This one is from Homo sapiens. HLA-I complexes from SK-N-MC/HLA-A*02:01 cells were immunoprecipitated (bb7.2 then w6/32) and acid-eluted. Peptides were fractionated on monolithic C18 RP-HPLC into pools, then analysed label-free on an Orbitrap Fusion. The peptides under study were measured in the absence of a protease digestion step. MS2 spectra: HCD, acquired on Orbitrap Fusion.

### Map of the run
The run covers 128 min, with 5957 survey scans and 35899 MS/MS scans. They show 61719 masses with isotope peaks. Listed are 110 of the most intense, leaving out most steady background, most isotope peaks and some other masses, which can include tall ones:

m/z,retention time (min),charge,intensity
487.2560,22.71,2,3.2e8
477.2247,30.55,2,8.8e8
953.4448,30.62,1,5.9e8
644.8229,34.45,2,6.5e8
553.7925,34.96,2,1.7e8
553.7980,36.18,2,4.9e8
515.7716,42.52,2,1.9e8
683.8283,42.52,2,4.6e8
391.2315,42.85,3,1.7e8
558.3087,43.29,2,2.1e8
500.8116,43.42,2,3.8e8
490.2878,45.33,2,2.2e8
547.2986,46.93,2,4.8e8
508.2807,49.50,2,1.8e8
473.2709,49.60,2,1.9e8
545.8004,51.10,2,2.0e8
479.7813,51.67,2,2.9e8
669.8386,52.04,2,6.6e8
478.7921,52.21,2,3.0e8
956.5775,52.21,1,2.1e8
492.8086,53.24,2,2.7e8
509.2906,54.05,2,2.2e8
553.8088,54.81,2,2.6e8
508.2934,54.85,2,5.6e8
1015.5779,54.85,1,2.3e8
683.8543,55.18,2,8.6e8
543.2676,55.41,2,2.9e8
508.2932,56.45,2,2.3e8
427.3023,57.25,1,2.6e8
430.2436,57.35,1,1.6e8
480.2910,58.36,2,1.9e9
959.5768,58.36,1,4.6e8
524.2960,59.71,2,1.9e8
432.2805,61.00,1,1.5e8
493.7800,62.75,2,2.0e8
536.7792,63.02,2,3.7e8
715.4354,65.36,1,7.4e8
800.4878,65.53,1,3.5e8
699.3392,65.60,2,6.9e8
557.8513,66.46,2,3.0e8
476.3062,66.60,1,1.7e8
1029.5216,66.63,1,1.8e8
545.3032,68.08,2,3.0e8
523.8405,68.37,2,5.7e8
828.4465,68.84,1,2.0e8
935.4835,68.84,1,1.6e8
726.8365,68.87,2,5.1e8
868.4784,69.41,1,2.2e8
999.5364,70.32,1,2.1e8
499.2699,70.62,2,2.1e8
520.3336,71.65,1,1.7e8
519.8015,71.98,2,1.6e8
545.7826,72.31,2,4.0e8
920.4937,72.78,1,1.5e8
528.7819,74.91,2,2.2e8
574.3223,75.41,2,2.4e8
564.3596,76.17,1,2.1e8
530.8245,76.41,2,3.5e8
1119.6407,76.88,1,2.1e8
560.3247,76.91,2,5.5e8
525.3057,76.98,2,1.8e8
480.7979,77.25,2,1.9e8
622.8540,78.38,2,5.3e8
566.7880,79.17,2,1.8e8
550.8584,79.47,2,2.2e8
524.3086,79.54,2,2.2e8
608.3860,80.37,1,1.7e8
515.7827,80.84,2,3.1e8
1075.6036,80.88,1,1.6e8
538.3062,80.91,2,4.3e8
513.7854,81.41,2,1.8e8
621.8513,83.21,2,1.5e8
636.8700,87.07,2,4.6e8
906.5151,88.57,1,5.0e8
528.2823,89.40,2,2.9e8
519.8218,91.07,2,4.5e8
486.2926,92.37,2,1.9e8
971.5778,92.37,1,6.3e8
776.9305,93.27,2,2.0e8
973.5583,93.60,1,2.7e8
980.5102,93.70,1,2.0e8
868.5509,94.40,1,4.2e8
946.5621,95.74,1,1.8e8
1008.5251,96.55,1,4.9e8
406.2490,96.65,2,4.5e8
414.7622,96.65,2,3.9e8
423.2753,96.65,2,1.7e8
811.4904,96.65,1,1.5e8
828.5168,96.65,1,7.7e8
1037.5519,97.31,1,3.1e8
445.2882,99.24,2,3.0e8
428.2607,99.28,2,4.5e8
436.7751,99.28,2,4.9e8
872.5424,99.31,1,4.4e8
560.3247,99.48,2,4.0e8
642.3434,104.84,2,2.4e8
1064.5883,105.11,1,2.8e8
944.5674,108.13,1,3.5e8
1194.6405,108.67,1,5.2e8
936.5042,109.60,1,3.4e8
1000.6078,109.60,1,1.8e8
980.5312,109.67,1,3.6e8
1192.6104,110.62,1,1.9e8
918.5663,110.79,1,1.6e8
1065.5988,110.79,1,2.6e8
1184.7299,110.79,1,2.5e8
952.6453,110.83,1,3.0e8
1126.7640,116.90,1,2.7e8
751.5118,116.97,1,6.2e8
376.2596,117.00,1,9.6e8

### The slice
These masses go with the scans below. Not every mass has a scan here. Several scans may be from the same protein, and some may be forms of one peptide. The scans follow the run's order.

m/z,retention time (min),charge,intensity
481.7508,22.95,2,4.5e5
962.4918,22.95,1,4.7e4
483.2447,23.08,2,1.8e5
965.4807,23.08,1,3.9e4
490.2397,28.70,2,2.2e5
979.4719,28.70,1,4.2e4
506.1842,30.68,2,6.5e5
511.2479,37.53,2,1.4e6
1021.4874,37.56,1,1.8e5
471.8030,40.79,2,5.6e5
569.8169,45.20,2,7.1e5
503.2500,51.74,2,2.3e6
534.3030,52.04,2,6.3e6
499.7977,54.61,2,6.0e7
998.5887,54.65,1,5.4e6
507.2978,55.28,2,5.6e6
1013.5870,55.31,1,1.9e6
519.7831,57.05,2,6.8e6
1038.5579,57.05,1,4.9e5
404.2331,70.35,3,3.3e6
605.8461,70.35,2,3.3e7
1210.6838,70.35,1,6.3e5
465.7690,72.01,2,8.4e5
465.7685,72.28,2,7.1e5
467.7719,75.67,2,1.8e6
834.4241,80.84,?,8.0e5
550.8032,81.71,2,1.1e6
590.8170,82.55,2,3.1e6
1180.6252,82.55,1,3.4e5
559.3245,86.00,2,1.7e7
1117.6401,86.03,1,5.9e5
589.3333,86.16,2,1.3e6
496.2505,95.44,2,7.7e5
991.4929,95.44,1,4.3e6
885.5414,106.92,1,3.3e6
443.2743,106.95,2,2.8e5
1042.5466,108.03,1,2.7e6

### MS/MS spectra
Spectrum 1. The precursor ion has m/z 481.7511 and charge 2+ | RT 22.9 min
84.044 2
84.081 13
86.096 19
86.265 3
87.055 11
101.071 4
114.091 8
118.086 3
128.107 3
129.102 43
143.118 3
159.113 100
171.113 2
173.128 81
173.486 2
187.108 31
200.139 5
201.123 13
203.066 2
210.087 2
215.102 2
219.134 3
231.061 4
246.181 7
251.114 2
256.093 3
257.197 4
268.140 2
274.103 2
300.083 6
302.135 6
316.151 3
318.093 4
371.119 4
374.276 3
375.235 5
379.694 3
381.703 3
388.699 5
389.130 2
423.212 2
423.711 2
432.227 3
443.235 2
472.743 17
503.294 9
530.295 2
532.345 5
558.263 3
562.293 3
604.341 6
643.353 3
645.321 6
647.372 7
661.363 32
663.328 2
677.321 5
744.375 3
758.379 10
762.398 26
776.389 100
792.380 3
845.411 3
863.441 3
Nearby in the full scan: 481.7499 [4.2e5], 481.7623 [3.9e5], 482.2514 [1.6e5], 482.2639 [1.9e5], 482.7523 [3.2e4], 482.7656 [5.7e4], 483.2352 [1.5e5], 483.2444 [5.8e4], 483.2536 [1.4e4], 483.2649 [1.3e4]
Labelled peaks: y1 118.09, y2 219.13, y3 375.24, y4 503.29, y5 604.34, y6 661.36, y7 776.39, y7²⁺ 388.70, b2 187.11, b3 302.14, b8 845.41, b8²⁺ 423.21, y2-H2O 201.12, y6-H2O 643.35, y7-H2O 758.38, y7-H2O²⁺ 379.69, a2 159.11, p-H2O²⁺ 472.74, internal-VD 215.10, internal-DGT-H2O 256.09, internal-DGT 274.10, internal-GTQR 443.24, Q-NH3 immonium 84.04, Q immonium 101.07, b8²⁺ 13C 423.71
Ranking:
1) SVDGTQRTV: very strong, 99%
From: Propionyl-CoA carboxylase alpha chain, mitochondrial (PCCA, P05165)
Probably co-isolated: SLDDSAKKV/2 at m/z 481.76, with y2 246.18, b3 316.15, y3 374.28, y5 532.35, y6 647.37, y7 762.40

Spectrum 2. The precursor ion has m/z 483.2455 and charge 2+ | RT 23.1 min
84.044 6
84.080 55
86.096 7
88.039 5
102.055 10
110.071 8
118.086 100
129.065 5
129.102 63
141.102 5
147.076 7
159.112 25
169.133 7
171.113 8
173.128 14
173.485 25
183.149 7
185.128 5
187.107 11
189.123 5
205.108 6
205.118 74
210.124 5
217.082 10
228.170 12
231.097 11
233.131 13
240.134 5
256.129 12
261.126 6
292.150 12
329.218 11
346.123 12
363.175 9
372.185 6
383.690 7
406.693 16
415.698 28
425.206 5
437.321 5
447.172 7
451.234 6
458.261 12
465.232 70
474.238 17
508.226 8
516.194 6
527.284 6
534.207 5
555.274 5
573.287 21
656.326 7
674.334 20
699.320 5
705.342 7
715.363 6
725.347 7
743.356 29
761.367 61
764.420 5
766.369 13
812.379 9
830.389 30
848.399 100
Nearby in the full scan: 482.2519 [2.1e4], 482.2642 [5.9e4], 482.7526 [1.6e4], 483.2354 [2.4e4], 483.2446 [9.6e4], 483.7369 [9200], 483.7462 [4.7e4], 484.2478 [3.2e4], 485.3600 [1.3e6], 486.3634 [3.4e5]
Labelled peaks: y1 118.09, y2 205.12, y3 292.15, y5 508.23, b2 228.17, b3 329.22, b4 458.26, b5 573.29, b6 674.33, b7 761.37, b8 848.40, y2-H2O 187.11, b5-H2O 555.27, b6-H2O 656.33, b7-H2O 743.36, b7-H2O²⁺ 372.19, b8-H2O 830.39, b8-H2O²⁺ 415.70, p-H2O²⁺ 474.24, internal-DT 217.08, internal-TE 231.10, internal-TED 346.12, internal-TEDT 447.17, E-H2O immonium 84.04, K-NH3 immonium 84.08, D immonium 88.04, E immonium 102.06
Ranking:
1) KVTEDTSSV: very strong, 99%
From: Propionyl-CoA carboxylase alpha chain, mitochondrial (PCCA, P05165)

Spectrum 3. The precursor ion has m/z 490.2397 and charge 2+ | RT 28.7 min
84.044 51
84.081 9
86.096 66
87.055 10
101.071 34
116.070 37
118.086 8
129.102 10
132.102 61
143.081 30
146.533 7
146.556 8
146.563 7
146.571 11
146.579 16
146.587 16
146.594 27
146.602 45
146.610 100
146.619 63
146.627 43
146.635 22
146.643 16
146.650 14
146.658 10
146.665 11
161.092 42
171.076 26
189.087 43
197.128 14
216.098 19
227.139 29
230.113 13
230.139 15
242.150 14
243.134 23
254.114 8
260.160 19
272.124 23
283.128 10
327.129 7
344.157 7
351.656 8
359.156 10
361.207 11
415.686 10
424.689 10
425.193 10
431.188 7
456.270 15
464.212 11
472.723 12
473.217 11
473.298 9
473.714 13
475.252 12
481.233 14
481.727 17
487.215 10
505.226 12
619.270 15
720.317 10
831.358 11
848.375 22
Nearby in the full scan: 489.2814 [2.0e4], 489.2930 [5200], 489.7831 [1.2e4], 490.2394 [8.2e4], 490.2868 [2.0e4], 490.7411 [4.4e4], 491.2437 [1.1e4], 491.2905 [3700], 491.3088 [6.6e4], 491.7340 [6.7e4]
Labelled peaks: y1 132.10, y2 260.16, y3 361.21, y4 475.25, b2 189.09, b5 505.23, b6 619.27, b7 720.32, b8 848.38, y2-H2O 242.15, y2-NH3 243.13, b2-H2O 171.08, b3-H2O 272.12, b4-H2O 359.16, b5-H2O 487.22, a2 161.09, p-H2O²⁺ 481.23, p-NH3²⁺ 481.73, internal-QNT 344.16, internal-TSQN 431.19, Q-NH3 immonium 84.04, L/I immonium 86.10, N immonium 87.06, Q immonium 101.07
Ranking:
1) STTSQNTQL: very strong, 99%
From: Cytoskeleton-associated protein 2 (CKAP2, Q8WWK9)

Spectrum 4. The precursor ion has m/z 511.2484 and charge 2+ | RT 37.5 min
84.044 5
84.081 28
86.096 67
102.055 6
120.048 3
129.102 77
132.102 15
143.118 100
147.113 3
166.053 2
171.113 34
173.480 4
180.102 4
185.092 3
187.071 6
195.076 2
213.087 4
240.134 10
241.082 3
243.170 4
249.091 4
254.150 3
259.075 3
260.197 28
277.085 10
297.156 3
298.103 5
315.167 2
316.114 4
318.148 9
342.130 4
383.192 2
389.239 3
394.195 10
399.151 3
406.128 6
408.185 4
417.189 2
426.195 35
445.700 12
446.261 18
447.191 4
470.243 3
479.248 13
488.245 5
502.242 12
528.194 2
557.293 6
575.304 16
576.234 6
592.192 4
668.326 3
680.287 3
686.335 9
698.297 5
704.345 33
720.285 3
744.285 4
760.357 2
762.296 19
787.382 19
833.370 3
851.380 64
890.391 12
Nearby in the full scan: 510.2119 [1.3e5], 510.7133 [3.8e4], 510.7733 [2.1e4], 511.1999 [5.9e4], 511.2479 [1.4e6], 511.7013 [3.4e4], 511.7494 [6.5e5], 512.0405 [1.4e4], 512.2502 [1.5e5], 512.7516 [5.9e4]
Labelled peaks: y1 132.10, y2 260.20, y3 389.24, y4 446.26, y5 575.30, y6 704.35, y7 851.38, y7²⁺ 426.20, b2 171.11, b3 318.15, b4 447.19, b5 576.23, b7 762.30, b8 890.39, b8²⁺ 445.70, y2-NH3 243.17, y5-H2O 557.29, y6-H2O 686.34, y7-CH4SO 787.38, y7-H2O 833.37, y7-CH4SO²⁺ 394.20, y7-H2O²⁺ 417.19, b3-CH4SO 254.15, b4-CH4SO 383.19, b7-CH4SO 698.30, b7-H2O 744.29, a2 143.12, p-CH4SO²⁺ 479.25, p-H2O²⁺ 502.24, internal-EG 187.07, internal-M[+15.9949]E-CO 249.09, internal-M[+15.9949]E-H2O 259.08, internal-M[+15.9949]E 277.09, internal-GEK-H2O 297.16, internal-EEG-H2O 298.10, internal-GEK 315.17, internal-EEG 316.11, internal-M[+15.9949]EE 406.13, E-H2O immonium 84.04, K-NH3 immonium 84.08, L/I immonium 86.10, E immonium 102.06
Ranking:
1) GLM[+15.9949]EEGEKL: very strong, 99%
From: TATA element modulatory factor (TMF1, P82094)

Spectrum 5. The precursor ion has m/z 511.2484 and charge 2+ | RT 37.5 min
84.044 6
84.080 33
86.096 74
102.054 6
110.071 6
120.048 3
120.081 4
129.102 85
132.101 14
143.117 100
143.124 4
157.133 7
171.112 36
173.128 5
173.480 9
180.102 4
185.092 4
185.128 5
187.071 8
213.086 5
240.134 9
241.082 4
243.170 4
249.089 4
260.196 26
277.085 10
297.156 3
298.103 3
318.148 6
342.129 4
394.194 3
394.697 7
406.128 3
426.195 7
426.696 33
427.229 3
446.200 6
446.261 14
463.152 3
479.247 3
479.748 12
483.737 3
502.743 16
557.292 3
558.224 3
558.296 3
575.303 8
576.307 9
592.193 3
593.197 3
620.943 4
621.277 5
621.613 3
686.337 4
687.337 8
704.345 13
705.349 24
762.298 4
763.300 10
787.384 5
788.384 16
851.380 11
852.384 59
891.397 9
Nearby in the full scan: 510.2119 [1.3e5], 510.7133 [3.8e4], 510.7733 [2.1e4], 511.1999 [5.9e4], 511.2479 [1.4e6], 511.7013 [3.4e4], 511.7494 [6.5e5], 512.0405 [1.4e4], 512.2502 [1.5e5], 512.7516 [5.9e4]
Same precursor as scan 4 and at about the same time. The peaks in common include scan 4's b7, y1, y2, y4, y5, y6, y7 and y7²⁺.
Labelled peaks: y1 132.10, y2 260.20, y4 446.26, y5 575.30, y6 704.35, y7 851.38, y7²⁺ 426.20, b2 171.11, b3 318.15, b7 762.30, y2-NH3 243.17, y5-H2O 557.29, y6-H2O 686.34, y7-CH4SO 787.38, y7-CH4SO²⁺ 394.19, b5-H2O 558.22, a2 143.12, p-CH4SO²⁺ 479.25, internal-EG 187.07, internal-M[+15.9949]E-CO 249.09, internal-M[+15.9949]E 277.09, internal-M[+15.9949]EE 406.13, internal-M[+15.9949]EEG 463.15, E-H2O immonium 84.04, K-NH3 immonium 84.08, L/I immonium 86.10, E immonium 102.05
Ranking:
1) GLM[+15.9949]EEGEKL: very strong, 99%
From: TATA element modulatory factor (TMF1, P82094)

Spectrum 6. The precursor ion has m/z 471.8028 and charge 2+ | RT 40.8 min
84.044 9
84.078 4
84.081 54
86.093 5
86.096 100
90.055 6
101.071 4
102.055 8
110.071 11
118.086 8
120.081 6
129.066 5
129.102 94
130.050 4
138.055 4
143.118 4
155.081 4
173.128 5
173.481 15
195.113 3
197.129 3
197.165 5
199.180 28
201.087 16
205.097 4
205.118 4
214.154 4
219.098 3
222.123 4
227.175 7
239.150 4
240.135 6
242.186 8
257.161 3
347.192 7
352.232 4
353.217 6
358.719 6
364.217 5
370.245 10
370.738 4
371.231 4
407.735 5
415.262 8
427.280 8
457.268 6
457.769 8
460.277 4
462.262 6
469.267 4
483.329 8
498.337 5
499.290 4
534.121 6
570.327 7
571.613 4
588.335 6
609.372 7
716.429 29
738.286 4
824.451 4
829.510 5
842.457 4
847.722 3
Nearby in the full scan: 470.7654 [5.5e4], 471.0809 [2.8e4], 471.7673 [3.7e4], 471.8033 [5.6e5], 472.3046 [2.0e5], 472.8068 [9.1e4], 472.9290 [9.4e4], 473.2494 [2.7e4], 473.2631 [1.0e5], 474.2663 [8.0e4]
Labelled peaks: y1 90.06, y2 219.10, y3 347.19, y4 460.28, y5 588.34, y6 716.43, y6²⁺ 358.72, y7 829.51, y7²⁺ 415.26, b2 227.18, b4 483.33, b7²⁺ 427.28, y2-H2O 201.09, y5-H2O 570.33, a2 199.18, internal-LKE-H2O 353.22, internal-LKQ 370.25, internal-LKE 371.23, internal-KQLK 498.34, internal-QLKE 499.29, E-H2O immonium 84.04, K-NH3 immonium 84.08, L/I immonium 86.10, Q immonium 101.07, E immonium 102.06
Ranking:
1) LLKQLKEA: very strong, 99%
From: Asparagine synthetase [glutamine-hydrolyzing] (ASNS, P08243)

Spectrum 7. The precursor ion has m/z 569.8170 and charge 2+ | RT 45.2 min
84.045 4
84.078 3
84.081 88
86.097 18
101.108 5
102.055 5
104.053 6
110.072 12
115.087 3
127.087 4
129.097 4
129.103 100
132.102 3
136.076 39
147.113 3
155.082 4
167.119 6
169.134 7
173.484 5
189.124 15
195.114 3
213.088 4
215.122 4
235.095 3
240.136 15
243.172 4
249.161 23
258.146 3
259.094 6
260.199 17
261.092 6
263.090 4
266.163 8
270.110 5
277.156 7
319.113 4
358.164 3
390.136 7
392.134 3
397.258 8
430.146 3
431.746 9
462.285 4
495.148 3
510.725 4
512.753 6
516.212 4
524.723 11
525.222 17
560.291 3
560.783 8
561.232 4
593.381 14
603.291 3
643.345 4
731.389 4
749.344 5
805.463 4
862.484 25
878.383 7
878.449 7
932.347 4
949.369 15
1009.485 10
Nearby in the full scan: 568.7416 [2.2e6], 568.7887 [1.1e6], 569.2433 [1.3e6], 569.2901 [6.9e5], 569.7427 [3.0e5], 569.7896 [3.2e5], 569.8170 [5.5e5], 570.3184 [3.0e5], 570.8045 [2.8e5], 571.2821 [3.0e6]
Labelled peaks: y1 132.10, y2 260.20, y3 397.26, y5 593.38, y7 805.46, y8 862.48, y8²⁺ 431.75, b2 277.16, y2-NH3 243.17, a2 249.16, internal-GPD 270.11, internal-PVHK 462.29, K-NH3 immonium 84.08, L/I immonium 86.10, K immonium 101.11, H immonium 110.07, Y immonium 136.08
Ranking:
1) YLGPDPVHKL: very strong, 99%
From: Apoptosis-resistant E3 ubiquitin protein ligase 1 (AREL1, O15033)

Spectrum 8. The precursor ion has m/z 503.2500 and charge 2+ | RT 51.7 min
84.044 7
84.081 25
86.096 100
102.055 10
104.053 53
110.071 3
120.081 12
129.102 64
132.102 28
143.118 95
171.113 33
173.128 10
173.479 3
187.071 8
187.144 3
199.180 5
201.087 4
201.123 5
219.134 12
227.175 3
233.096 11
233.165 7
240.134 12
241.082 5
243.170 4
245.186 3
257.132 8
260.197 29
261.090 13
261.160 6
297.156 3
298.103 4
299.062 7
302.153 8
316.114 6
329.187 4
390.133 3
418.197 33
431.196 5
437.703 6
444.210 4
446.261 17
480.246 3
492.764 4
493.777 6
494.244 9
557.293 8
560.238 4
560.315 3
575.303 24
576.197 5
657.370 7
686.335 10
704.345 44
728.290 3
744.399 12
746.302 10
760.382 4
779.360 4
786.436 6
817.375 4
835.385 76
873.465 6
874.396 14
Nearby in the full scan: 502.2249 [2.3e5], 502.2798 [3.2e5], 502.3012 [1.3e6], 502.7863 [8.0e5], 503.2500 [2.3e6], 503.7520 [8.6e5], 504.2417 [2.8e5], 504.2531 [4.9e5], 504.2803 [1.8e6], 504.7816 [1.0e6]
Against scan 4, the neutral mass is about 16.00 Da lighter. Shared peaks include that scan's b2, y1, y2, y4, y5 and y6. Moved by the same mass: scan 4's b3 to 302.15, b4 to 431.20, b5 to 560.24, b7 to 746.30, b8 to 874.40.
Labelled peaks: y1 132.10, y2 260.20, y4 446.26, y5 575.30, y6 704.35, y7 835.39, y7²⁺ 418.20, b2 171.11, b3 302.15, b4 431.20, b5 560.24, b7 746.30, b8 874.40, b8²⁺ 437.70, y2-NH3 243.17, y5-H2O 557.29, y6-H2O 686.34, y7-H2O 817.38, b7-H2O 728.29, a2 143.12, p-H2O²⁺ 494.24, internal-EG 187.07, internal-ME-CO 233.10, internal-ME 261.09, internal-EEG-H2O 298.10, internal-EEG 316.11, internal-MEE 390.13, internal-EGEK 444.21, E-H2O immonium 84.04, K-NH3 immonium 84.08, L/I immonium 86.10, E immonium 102.06, M immonium 104.05
Ranking:
1) GLMEEGEKL: very strong, 99%
From: TATA element modulatory factor (TMF1, P82094)

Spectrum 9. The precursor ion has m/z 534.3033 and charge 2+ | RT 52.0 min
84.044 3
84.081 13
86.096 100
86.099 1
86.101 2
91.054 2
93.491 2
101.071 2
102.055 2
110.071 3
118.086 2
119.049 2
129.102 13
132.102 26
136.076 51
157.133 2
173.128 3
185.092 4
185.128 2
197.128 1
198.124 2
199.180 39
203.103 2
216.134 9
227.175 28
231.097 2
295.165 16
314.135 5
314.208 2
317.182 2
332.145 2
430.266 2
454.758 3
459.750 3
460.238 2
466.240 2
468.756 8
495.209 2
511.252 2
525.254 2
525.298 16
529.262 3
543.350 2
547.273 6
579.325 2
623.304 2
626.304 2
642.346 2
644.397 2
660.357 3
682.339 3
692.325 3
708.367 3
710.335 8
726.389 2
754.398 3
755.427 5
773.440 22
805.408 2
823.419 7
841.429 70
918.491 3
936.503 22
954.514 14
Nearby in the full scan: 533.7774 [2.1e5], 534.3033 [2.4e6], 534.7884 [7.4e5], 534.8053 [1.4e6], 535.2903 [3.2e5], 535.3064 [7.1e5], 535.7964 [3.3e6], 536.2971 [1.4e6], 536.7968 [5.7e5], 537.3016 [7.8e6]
Labelled peaks: y1 132.10, y2 295.17, y4 525.25, y5 626.30, y6 754.40, y7 841.43, y8 954.51, b2 227.18, b3 314.21, b5 543.35, b6 644.40, b7 773.44, b8 936.50, b8²⁺ 468.76, y7-H2O 823.42, b7-H2O 755.43, b8-H2O 918.49, b8-H2O²⁺ 459.75, b8-NH3²⁺ 460.24, a2 199.18, p-H2O²⁺ 525.30, internal-TT-H2O 185.09, internal-SK-H2O 198.12, internal-TT 203.10, internal-SK 216.13, internal-TE 231.10, internal-TTE-H2O 314.14, internal-SKT 317.18, internal-TTE 332.15, internal-LSKT 430.27, internal-TTEY 495.21, E-H2O immonium 84.04, K-NH3 immonium 84.08, L/I immonium 86.10, E immonium 102.06, Y immonium 136.08
Ranking:
1) ILSKTTEYL: very strong, 99%
From: Endophilin-A3 (SH3GL3, Q99963)

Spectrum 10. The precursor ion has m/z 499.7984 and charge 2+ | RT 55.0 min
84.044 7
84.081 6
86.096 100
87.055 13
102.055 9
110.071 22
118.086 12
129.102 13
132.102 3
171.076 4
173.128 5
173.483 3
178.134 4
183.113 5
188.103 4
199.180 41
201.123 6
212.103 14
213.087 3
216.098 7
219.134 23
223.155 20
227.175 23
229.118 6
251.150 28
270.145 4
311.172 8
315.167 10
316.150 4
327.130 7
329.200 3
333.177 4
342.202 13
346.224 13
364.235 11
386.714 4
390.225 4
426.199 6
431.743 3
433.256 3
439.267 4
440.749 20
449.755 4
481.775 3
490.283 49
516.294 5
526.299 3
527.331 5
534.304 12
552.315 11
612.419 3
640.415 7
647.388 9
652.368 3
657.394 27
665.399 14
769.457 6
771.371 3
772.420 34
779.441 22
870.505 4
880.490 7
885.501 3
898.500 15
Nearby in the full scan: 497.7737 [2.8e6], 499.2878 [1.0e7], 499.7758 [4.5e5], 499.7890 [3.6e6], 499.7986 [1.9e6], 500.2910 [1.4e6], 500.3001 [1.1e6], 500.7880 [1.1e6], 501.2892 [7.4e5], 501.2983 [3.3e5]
Labelled peaks: y1 132.10, y2 219.13, y6 657.39, y6²⁺ 329.20, y7 772.42, y7²⁺ 386.71, y8 885.50, b2 227.18, b3 342.20, b6 652.37, y2-H2O 201.12, a2 199.18, internal-PNV 311.17, internal-DPN 327.13, internal-DPNV 426.20, internal-PNVK 439.27, internal-PNVKS 526.30, K-NH3 immonium 84.08, L/I immonium 86.10, N immonium 87.06
Ranking:
1) LLDPNVKSI: very strong, 99%
From: ERI1 exoribonuclease 3 (ERI3, O43414)
Probably co-isolated: HLISTINTV/2 at m/z 499.29, with y1 118.09, b2 251.15, y3 333.18, b3 364.24, b5 552.32, b6 665.40, b7 779.44, b8 880.49

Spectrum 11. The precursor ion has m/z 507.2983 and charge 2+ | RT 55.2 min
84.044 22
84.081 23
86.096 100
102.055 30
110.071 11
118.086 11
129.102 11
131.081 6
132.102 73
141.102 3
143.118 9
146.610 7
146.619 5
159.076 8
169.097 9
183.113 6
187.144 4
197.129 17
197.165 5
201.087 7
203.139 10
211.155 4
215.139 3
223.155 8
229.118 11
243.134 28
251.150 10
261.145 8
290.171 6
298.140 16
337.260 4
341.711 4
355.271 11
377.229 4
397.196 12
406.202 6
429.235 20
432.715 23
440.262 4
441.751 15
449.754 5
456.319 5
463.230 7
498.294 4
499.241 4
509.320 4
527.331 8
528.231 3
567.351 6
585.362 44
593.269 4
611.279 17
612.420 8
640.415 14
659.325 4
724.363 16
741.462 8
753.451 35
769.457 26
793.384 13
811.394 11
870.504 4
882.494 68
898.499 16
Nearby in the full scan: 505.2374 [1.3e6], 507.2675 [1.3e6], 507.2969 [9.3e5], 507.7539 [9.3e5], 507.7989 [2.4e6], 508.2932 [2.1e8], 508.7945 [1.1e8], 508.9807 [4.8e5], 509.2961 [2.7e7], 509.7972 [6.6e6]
Labelled peaks: y1 132.10, y2 261.15, y4 429.24, y6 659.33, b3 355.27, b4 456.32, b5 585.36, b6²⁺ 341.71, b7 753.45, b7²⁺ 377.23, b8 882.49, b8²⁺ 441.75, y2-H2O 243.13, b3-H2O 337.26, b5-H2O 567.35, p-H2O²⁺ 498.29, internal-PA-CO 141.10, internal-PA 169.10, internal-IT-CO 187.14, internal-IT-H2O 197.13, internal-AE 201.09, internal-IT 215.14, internal-EPA 298.14, E-H2O immonium 84.04, K-NH3 immonium 84.08, L/I immonium 86.10, E immonium 102.06
Ranking:
1) KLITEPAEI: very strong, 99%
From: Adenylyl cyclase-associated protein 2 (CAP2, P40123)
Probably co-isolated: RVIGTLEEV/2 at m/z 508.29, with y1 118.09, b5 527.33, b6 640.42, b7 769.46, b8 898.50

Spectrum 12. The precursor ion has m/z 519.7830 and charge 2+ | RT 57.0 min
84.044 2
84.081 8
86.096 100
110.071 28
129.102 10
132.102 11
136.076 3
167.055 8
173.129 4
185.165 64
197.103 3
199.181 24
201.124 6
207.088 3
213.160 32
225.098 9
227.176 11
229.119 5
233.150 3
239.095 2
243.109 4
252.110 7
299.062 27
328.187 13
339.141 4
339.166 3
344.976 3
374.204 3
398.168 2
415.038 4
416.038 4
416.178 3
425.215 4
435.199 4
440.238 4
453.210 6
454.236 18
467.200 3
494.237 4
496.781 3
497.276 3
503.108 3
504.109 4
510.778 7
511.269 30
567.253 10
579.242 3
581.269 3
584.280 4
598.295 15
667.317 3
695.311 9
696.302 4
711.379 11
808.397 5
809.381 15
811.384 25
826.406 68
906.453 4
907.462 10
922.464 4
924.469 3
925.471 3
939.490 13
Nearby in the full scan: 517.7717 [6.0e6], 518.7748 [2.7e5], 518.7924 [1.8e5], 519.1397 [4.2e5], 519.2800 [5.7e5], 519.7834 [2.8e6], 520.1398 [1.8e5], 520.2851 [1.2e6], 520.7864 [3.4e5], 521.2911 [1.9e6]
Labelled peaks: y1 132.10, y3 374.20, y5 598.30, y6 711.38, y7 826.41, y8 939.49, b2 213.16, b3 328.19, b8 907.46, b8²⁺ 454.24, y4-NH3 494.24, y5-NH3 581.27, y7-H2O 808.40, y7-NH3 809.38, y8-NH3 922.46, a2 185.17, p-H2O²⁺ 510.78, internal-LS-CO 173.13, internal-SH-CO 197.10, internal-LS 201.12, internal-SH-H2O 207.09, internal-SH 225.10, internal-LD 229.12, internal-NQ 243.11, internal-HN 252.11, internal-SHN 339.14, internal-DLSH 453.21, internal-SHNQ 467.20, Q-NH3 immonium 84.04, L/I immonium 86.10, H immonium 110.07
Ranking:
1) VLDLSHNQL: very strong, 99%
From: Protein flightless-1 homolog (FLII, Q13045)

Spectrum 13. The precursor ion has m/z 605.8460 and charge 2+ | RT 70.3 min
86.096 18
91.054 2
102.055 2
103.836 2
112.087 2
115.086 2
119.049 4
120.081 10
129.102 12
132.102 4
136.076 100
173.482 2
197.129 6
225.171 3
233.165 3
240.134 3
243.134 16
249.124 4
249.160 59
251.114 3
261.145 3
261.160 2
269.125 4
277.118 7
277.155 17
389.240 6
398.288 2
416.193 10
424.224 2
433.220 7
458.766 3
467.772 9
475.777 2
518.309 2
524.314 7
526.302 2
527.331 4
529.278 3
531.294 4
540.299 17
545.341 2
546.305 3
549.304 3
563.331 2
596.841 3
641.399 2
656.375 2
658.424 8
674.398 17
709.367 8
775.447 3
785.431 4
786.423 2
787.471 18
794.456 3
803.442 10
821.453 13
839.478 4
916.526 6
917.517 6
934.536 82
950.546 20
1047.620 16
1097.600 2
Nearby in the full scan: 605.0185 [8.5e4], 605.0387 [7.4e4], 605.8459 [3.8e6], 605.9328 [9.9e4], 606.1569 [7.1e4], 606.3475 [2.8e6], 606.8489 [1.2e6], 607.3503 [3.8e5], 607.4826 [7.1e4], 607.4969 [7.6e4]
Labelled peaks: y1 132.10, y2 261.15, y3 389.24, y5 658.42, y6 787.47, y7 934.54, y7²⁺ 467.77, y8 1047.62, y8²⁺ 524.31, b2 277.16, b3 424.22, b5 709.37, b7 950.55, b7²⁺ 475.78, b8²⁺ 540.30, y2-H2O 243.13, y5-NH3 641.40, y7-H2O 916.53, y7-NH3 917.52, y7-H2O²⁺ 458.77, b8-H2O²⁺ 531.29, a2 249.16, p-H2O²⁺ 596.84, internal-LF-CO 233.17, internal-FE-CO 249.12, internal-LF 261.16, internal-FE 277.12, internal-RIK 398.29, internal-FER 433.22, internal-ERIK 527.33, internal-LFER 546.31, L/I immonium 86.10, E immonium 102.06, R-NH3 immonium 112.09, F immonium 120.08, Y immonium 136.08
Ranking:
1) YLFERIKEL: very strong, 99%
From: Transmembrane protein 209 (TMEM209, Q96SK2)

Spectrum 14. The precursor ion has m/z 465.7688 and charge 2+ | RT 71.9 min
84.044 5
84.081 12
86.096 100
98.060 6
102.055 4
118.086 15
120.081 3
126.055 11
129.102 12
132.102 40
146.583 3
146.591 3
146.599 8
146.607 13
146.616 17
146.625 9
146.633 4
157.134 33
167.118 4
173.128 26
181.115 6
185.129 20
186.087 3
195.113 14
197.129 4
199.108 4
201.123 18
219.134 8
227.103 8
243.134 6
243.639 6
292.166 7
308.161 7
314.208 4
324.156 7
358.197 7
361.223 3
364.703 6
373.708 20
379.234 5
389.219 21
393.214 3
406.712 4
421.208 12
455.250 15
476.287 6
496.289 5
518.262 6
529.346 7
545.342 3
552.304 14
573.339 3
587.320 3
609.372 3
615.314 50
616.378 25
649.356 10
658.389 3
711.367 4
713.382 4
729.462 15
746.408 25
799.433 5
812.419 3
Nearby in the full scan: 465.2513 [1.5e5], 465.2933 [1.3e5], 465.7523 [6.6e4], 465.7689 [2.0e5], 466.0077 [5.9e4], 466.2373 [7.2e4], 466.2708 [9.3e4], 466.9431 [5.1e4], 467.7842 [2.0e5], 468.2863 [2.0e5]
Labelled peaks: y1 132.10, y3 358.20, y4 455.25, y5 552.30, y6 649.36, y7 746.41, b2 185.13, b4 379.23, b5 476.29, b6 573.34, b8 799.43, y2-H2O 243.13, b2-H2O 167.12, b4-H2O 361.22, a2 157.13, a6 545.34, internal-PPP 292.17, internal-PPE 324.16, internal-PPPP 389.22, internal-PPPE 421.21, internal-PPPPE 518.26, internal-PPPPPE 615.31, E-H2O immonium 84.04, L/I immonium 86.10, E immonium 102.06
Ranking:
1) ALPPPPPEL: very strong, 99%
From: Ras-associated and pleckstrin homology domains-containing protein 1 (RAPH1, Q70E73)

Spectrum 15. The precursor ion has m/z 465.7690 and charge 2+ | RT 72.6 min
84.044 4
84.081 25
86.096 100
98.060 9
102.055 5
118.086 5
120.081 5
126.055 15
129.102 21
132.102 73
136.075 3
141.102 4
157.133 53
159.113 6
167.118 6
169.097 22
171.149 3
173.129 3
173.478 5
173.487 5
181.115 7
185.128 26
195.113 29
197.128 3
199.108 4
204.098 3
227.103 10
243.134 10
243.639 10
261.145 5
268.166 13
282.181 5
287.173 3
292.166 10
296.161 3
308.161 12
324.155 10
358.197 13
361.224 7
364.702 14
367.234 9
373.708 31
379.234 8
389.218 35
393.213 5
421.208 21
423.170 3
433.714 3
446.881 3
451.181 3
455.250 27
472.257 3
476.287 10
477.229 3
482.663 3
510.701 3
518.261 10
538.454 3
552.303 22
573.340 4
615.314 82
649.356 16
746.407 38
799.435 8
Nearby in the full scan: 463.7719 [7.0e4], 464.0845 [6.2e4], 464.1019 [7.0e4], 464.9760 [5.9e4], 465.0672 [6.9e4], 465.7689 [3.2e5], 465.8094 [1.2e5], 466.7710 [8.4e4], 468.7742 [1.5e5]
Same precursor as scan 14. Shared peaks include that scan's b6, b8, y1, y3, y4, y5, y6 and y7.
Labelled peaks: y1 132.10, y2 261.15, y3 358.20, y4 455.25, y5 552.30, y6 649.36, y7 746.41, b2 185.13, b3 282.18, b4 379.23, b5 476.29, b6 573.34, b8 799.44, y2-H2O 243.13, b2-H2O 167.12, b4-H2O 361.22, a2 157.13, internal-PP 195.11, internal-PE-CO 199.11, internal-PE 227.10, internal-PPP 292.17, internal-PPE 324.16, internal-PPPP 389.22, internal-PPPE 421.21, internal-PPPPE 518.26, internal-PPPPPE 615.31, E-H2O immonium 84.04, L/I immonium 86.10, E immonium 102.06
Ranking:
1) ALPPPPPEL: very strong, 99%
From: Ras-associated and pleckstrin homology domains-containing protein 1 (RAPH1, Q70E73)

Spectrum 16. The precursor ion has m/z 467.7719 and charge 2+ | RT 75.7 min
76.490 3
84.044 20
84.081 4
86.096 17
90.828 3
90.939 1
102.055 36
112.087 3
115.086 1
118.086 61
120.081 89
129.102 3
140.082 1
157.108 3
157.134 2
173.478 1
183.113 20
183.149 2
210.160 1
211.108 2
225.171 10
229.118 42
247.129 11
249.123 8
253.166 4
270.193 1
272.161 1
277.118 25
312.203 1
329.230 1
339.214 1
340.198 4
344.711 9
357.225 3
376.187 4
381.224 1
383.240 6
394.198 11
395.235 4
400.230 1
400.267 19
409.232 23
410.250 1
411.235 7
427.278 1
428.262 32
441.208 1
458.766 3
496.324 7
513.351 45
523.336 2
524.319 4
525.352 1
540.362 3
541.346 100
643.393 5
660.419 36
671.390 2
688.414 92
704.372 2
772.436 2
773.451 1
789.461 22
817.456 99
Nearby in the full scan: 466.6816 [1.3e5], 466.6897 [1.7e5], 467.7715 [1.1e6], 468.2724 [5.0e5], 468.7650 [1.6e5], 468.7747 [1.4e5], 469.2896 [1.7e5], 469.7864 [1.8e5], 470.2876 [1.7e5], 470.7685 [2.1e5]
Labelled peaks: y1 118.09, y2 247.13, y3 394.20, b2 270.19, b3 357.23, b4 428.26, b5 541.35, b6 688.41, b6²⁺ 344.71, b7 817.46, b7²⁺ 409.23, y2-H2O 229.12, y3-H2O 376.19, b2-NH3 253.17, b3-H2O 339.21, b3-NH3 340.20, b4-H2O 410.25, b4-NH3 411.24, b5-H2O 523.34, b5-NH3 524.32, b6-NH3 671.39, b7-H2O²⁺ 400.23, a3 329.23, a4 400.27, a5 513.35, a6 660.42, a7 789.46, p-H2O²⁺ 458.77, internal-FE-CO 249.12, internal-LSA 272.16, internal-FE 277.12, E-H2O immonium 84.04, L/I immonium 86.10, E immonium 102.06, R-NH3 immonium 112.09, F immonium 120.08
Ranking:
1) RLSAIFEV: very strong, 99%
From: Transmembrane protein 131 (TMEM131, Q92545)

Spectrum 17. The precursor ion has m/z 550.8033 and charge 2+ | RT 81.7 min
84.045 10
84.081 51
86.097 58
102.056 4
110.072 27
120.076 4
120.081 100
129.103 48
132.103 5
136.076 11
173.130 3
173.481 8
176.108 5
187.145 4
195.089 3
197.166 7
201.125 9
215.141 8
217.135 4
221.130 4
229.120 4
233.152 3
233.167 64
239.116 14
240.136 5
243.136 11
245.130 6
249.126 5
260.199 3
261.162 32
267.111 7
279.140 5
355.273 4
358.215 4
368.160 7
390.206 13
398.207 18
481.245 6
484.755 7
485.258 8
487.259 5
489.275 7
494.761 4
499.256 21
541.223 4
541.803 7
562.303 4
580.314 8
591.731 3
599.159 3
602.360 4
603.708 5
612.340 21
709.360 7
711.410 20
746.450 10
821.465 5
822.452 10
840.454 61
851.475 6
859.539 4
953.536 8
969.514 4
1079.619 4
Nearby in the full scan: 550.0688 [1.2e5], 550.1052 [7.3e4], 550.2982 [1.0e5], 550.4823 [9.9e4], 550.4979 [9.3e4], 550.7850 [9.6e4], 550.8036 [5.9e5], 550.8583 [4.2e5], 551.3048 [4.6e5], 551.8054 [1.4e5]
Labelled peaks: y1 132.10, y3 398.21, y4 499.26, y5 612.34, y6 711.41, y8 953.54, b2 261.16, b3 390.21, b4 489.28, b5 602.36, b8 969.51, b8²⁺ 485.26, y2-H2O 243.14, y4-H2O 481.25, b7-H2O 822.45, a2 233.17, p-H2O²⁺ 541.80, internal-IT-CO 187.15, internal-EV-CO 201.13, internal-IT 215.14, internal-EV 229.12, internal-TH 239.12, internal-HE 267.11, internal-THE 368.16, E-H2O immonium 84.05, L/I immonium 86.10, E immonium 102.06, H immonium 110.07, F immonium 120.08
Ranking:
1) FLEVITHEL: very strong, 98%
From: Ribosome quality control complex subunit NEMF (NEMF, O60524)

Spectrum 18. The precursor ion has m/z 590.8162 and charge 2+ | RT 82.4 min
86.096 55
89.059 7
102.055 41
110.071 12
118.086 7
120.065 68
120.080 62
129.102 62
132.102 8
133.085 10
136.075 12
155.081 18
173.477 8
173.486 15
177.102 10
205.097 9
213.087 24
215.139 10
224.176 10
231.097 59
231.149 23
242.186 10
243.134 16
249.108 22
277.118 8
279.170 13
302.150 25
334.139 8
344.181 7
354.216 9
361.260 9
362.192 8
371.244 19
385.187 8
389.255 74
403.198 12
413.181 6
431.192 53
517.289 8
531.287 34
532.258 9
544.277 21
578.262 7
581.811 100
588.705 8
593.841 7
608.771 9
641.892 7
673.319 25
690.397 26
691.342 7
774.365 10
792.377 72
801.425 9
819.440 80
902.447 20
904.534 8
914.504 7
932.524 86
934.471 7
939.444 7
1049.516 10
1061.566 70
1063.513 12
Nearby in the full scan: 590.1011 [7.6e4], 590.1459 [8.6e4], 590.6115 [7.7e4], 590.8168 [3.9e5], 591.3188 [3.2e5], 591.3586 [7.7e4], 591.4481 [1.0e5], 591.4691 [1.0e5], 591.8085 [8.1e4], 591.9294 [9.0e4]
Labelled peaks: y1 120.07, y2 249.11, y3 362.19, y7 792.38, y8 939.44, b2 242.19, b3 389.26, b6 690.40, b7 819.44, b8 932.52, b9 1061.57, b9²⁺ 531.29, y1-H2O 102.06, y2-H2O 231.10, y3-H2O 344.18, y7-H2O 774.37, b2-H2O 224.18, b3-H2O 371.24, b7-H2O 801.43, a3 361.26, a8 904.53, p-H2O²⁺ 581.81, internal-PG 155.08, internal-GF-CO 177.10, internal-GF 205.10, internal-EI-CO 215.14, internal-EI 243.13, internal-FE 277.12, internal-FPG 302.15, internal-GFE 334.14, internal-PGFE 431.19, internal-PGFEI 544.28, internal-PGFEIE 673.32, L/I immonium 86.10, F immonium 120.08
Ranking:
1) KLFPGFEIET: very strong, 99%
From: Asparagine synthetase [glutamine-hydrolyzing] (ASNS, P08243)

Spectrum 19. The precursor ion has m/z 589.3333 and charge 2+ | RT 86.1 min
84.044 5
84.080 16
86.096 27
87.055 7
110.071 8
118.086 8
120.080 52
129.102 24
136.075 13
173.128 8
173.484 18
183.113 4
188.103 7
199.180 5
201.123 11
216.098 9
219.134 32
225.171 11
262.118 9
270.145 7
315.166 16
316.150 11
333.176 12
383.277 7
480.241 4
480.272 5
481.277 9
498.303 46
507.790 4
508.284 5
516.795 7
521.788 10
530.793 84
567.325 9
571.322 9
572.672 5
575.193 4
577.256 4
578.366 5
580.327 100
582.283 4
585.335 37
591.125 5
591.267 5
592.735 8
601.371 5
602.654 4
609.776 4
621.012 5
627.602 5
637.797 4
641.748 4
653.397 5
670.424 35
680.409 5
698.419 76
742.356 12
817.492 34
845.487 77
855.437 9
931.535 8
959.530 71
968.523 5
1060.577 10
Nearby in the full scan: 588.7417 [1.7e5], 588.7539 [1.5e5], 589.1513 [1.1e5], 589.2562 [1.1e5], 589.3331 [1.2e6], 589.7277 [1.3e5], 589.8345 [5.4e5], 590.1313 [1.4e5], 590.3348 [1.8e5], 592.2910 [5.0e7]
Labelled peaks: y1 118.09, y2 219.13, y3 333.18, y4 480.24, b3 383.28, b4 498.30, b5 585.34, b6 698.42, b7 845.49, b8 959.53, b8²⁺ 480.27, b9 1060.58, b9²⁺ 530.79, y2-H2O 201.12, y3-H2O 315.17, y3-NH3 316.15, b4-NH3 481.28, b5-H2O 567.33, b6-H2O 680.41, b9-H2O²⁺ 521.79, a6 670.42, a7 817.49, a8 931.54, p-H2O²⁺ 580.33, internal-NT-CO 188.10, internal-NT 216.10, internal-FN 262.12, L/I immonium 86.10, N immonium 87.06, F immonium 120.08
Ranking:
1) RIIDSLFNTV: very strong, 99%
From: UDP-glucose 6-dehydrogenase (UGDH, O60701)

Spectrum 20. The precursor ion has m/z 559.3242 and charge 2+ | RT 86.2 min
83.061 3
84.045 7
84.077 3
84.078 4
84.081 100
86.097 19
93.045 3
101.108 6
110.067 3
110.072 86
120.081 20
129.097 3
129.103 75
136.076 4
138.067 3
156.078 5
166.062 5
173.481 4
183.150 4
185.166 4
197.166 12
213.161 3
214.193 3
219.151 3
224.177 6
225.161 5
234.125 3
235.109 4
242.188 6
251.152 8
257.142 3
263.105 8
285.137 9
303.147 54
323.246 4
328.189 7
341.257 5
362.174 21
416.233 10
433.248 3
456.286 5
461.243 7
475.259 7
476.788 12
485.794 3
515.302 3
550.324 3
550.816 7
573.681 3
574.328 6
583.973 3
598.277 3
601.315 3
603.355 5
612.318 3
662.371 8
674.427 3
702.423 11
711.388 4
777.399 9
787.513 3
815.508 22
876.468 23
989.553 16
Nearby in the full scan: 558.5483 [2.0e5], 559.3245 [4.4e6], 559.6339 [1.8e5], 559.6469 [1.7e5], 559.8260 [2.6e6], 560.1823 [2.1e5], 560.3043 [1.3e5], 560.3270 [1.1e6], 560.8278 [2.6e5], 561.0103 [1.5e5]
Labelled peaks: y2 303.15, y3 416.23, y4 515.30, y5 662.37, y6 777.40, y7 876.47, y8 989.55, b2 242.19, b3 341.26, b4 456.29, b5 603.36, b6 702.42, b7 815.51, b8²⁺ 476.79, y2-H2O 285.14, b2-H2O 224.18, b2-NH3 225.16, b3-H2O 323.25, a1 101.11, a2 214.19, a6 674.43, a7 787.51, p-H2O²⁺ 550.32, p-NH3²⁺ 550.82, internal-LV-CO 185.17, internal-LV 213.16, internal-DF-CO 235.11, internal-IH 251.15, internal-DF 263.11, internal-LVD 328.19, internal-VDF 362.17, internal-VDFV 461.24, internal-LVDF 475.26, K-NH3 immonium 84.08, L/I immonium 86.10, H immonium 110.07, F immonium 120.08
Ranking:
1) KLVDFVIHF: very strong, 99%
From: Actin-related protein 2/3 complex subunit 4 (ARPC4, P59998)

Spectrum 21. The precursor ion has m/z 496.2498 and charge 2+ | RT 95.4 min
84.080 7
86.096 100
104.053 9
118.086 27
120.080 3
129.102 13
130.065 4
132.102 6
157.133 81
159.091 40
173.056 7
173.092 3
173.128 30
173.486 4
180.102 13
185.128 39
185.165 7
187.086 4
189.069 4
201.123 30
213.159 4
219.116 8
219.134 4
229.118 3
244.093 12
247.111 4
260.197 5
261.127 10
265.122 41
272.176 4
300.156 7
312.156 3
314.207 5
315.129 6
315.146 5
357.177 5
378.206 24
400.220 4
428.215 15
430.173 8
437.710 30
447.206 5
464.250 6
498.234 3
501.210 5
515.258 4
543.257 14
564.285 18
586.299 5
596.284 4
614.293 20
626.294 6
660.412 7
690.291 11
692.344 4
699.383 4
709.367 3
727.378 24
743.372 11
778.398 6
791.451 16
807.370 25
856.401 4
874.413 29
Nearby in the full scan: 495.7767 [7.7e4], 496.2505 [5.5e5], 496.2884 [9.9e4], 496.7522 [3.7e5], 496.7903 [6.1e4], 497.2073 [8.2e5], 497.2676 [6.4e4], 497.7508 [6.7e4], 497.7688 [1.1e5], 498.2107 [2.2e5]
Labelled peaks: y1 118.09, y2 265.12, y3 378.21, y4 564.29, y6 692.34, y7 807.37, b2 185.13, b3 300.16, b4 357.18, b5 428.22, b6 614.29, b7 727.38, b8 874.41, y2-CH4SO 201.12, y2-H2O 247.11, y3-CH4SO 314.21, y7-CH4SO 743.37, b6-H2O 596.28, b7-H2O 709.37, b8-H2O 856.40, a2 157.13, a5 400.22, a6 586.30, a7 699.38, p-CH4SO²⁺ 464.25, internal-DG 173.06, internal-LD 229.12, internal-DGA 244.09, internal-LM[+15.9949] 261.13, internal-GAW 315.15, internal-DGAW 430.17, internal-WLM[+15.9949] 447.21, L/I immonium 86.10, M immonium 104.05, W immonium 159.09
Ranking:
1) ALDGAWLM[+15.9949]V: very strong, 99%
From: Tapasin (TAPBP, O15533)

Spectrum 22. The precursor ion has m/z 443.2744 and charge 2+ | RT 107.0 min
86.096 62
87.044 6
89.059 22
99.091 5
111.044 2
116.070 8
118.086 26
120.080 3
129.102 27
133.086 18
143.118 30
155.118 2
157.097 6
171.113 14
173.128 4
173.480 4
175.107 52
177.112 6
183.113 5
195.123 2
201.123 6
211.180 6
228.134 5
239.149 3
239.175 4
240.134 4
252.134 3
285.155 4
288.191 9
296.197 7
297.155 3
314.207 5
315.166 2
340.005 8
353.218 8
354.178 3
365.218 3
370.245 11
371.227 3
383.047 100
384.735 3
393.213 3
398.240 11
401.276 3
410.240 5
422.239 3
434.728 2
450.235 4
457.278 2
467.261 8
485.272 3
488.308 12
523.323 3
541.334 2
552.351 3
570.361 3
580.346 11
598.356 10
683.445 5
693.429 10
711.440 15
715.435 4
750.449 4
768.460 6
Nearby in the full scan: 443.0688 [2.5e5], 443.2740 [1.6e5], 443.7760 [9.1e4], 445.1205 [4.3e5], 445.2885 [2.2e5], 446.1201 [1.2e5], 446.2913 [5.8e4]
Labelled peaks: y1 118.09, y2 175.11, y3 288.19, y4 401.28, y5 488.31, y8 715.44, b2 171.11, b3 228.13, b4 285.16, b5 398.24, b6 485.27, b7 598.36, b8 711.44, b9 768.46, y2-H2O 157.10, b6-H2O 467.26, b7-H2O 580.35, b8-H2O 693.43, b9-H2O 750.45, a2 143.12, a5 370.25, a6 457.28, a7 570.36, a8 683.45, internal-LS-CO 173.13, internal-LS-H2O 183.11, internal-LS 201.12, internal-LSL-H2O 296.20, internal-LSL 314.21, internal-GGLS 315.17, internal-GLSL 371.23, L/I immonium 86.10
Ranking:
1) GLGGLSLLGV: very strong, 99%
From: Solute carrier family 52, riboflavin transporter, member 2 (SLC52A2, Q9HAB3)

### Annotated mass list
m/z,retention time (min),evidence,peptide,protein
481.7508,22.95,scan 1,SVDGTQRTV,PCCA
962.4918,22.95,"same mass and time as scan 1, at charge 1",SVDGTQRTV,PCCA
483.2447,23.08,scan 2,KVTEDTSSV,PCCA
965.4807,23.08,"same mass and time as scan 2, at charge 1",KVTEDTSSV,PCCA
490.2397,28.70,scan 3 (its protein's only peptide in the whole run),STTSQNTQL,CKAP2 (rests on one peptide)
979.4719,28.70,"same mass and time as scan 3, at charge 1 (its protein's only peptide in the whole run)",STTSQNTQL,CKAP2 (rests on one peptide)
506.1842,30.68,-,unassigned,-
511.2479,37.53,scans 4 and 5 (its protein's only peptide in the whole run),GLM[+15.9949]EEGEKL,TMF1 (rests on one peptide)
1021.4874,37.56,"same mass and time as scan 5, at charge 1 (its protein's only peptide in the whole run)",GLM[+15.9949]EEGEKL,TMF1 (rests on one peptide)
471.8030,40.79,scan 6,LLKQLKEA,ASNS
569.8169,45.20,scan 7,YLGPDPVHKL,AREL1
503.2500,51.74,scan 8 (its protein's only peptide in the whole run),GLMEEGEKL,TMF1 (rests on one peptide)
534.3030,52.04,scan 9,ILSKTTEYL,SH3GL3
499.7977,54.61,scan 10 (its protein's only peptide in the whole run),LLDPNVKSI,ERI3 (rests on one peptide)
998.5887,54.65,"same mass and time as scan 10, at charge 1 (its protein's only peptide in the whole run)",LLDPNVKSI,ERI3 (rests on one peptide)
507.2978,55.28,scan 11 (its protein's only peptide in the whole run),KLITEPAEI,CAP2 (rests on one peptide)
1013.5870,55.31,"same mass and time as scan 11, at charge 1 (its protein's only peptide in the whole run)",KLITEPAEI,CAP2 (rests on one peptide)
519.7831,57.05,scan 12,VLDLSHNQL,FLII
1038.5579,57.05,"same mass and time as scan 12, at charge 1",VLDLSHNQL,FLII
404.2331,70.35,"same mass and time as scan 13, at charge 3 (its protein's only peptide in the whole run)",YLFERIKEL,TMEM209 (rests on one peptide)
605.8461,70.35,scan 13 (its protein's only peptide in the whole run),YLFERIKEL,TMEM209 (rests on one peptide)
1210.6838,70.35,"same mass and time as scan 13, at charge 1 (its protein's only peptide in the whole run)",YLFERIKEL,TMEM209 (rests on one peptide)
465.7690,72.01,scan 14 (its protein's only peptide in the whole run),ALPPPPPEL,RAPH1 (rests on one peptide)
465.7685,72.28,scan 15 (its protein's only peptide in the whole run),ALPPPPPEL,RAPH1 (rests on one peptide)
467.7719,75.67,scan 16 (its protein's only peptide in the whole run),RLSAIFEV,TMEM131 (rests on one peptide)
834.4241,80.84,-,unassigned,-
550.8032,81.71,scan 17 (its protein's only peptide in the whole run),FLEVITHEL,NEMF (rests on one peptide)
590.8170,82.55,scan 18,KLFPGFEIET,ASNS
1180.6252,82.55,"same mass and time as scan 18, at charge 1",KLFPGFEIET,ASNS
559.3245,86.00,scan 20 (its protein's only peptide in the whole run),KLVDFVIHF,ARPC4 (rests on one peptide)
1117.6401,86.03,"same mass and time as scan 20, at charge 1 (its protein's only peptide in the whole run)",KLVDFVIHF,ARPC4 (rests on one peptide)
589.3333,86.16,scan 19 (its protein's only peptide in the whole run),RIIDSLFNTV,UGDH (rests on one peptide)
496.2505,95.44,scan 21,ALDGAWLM[+15.9949]V,TAPBP
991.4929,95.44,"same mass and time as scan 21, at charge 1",ALDGAWLM[+15.9949]V,TAPBP
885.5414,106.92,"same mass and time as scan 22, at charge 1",GLGGLSLLGV,SLC52A2
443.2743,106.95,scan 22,GLGGLSLLGV,SLC52A2
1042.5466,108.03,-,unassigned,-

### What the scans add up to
- Scans 1 and 2: 2 peptides of Propionyl-CoA carboxylase alpha chain, mitochondrial (PCCA, P05165). These scans cover residues 606-614 and 653-661 of its 728 residues.
- Scans 6 and 18: 2 peptides of Asparagine synthetase [glutamine-hydrolyzing] (ASNS, P08243). These scans cover residues 221-230 and 270-277 of its 561 residues.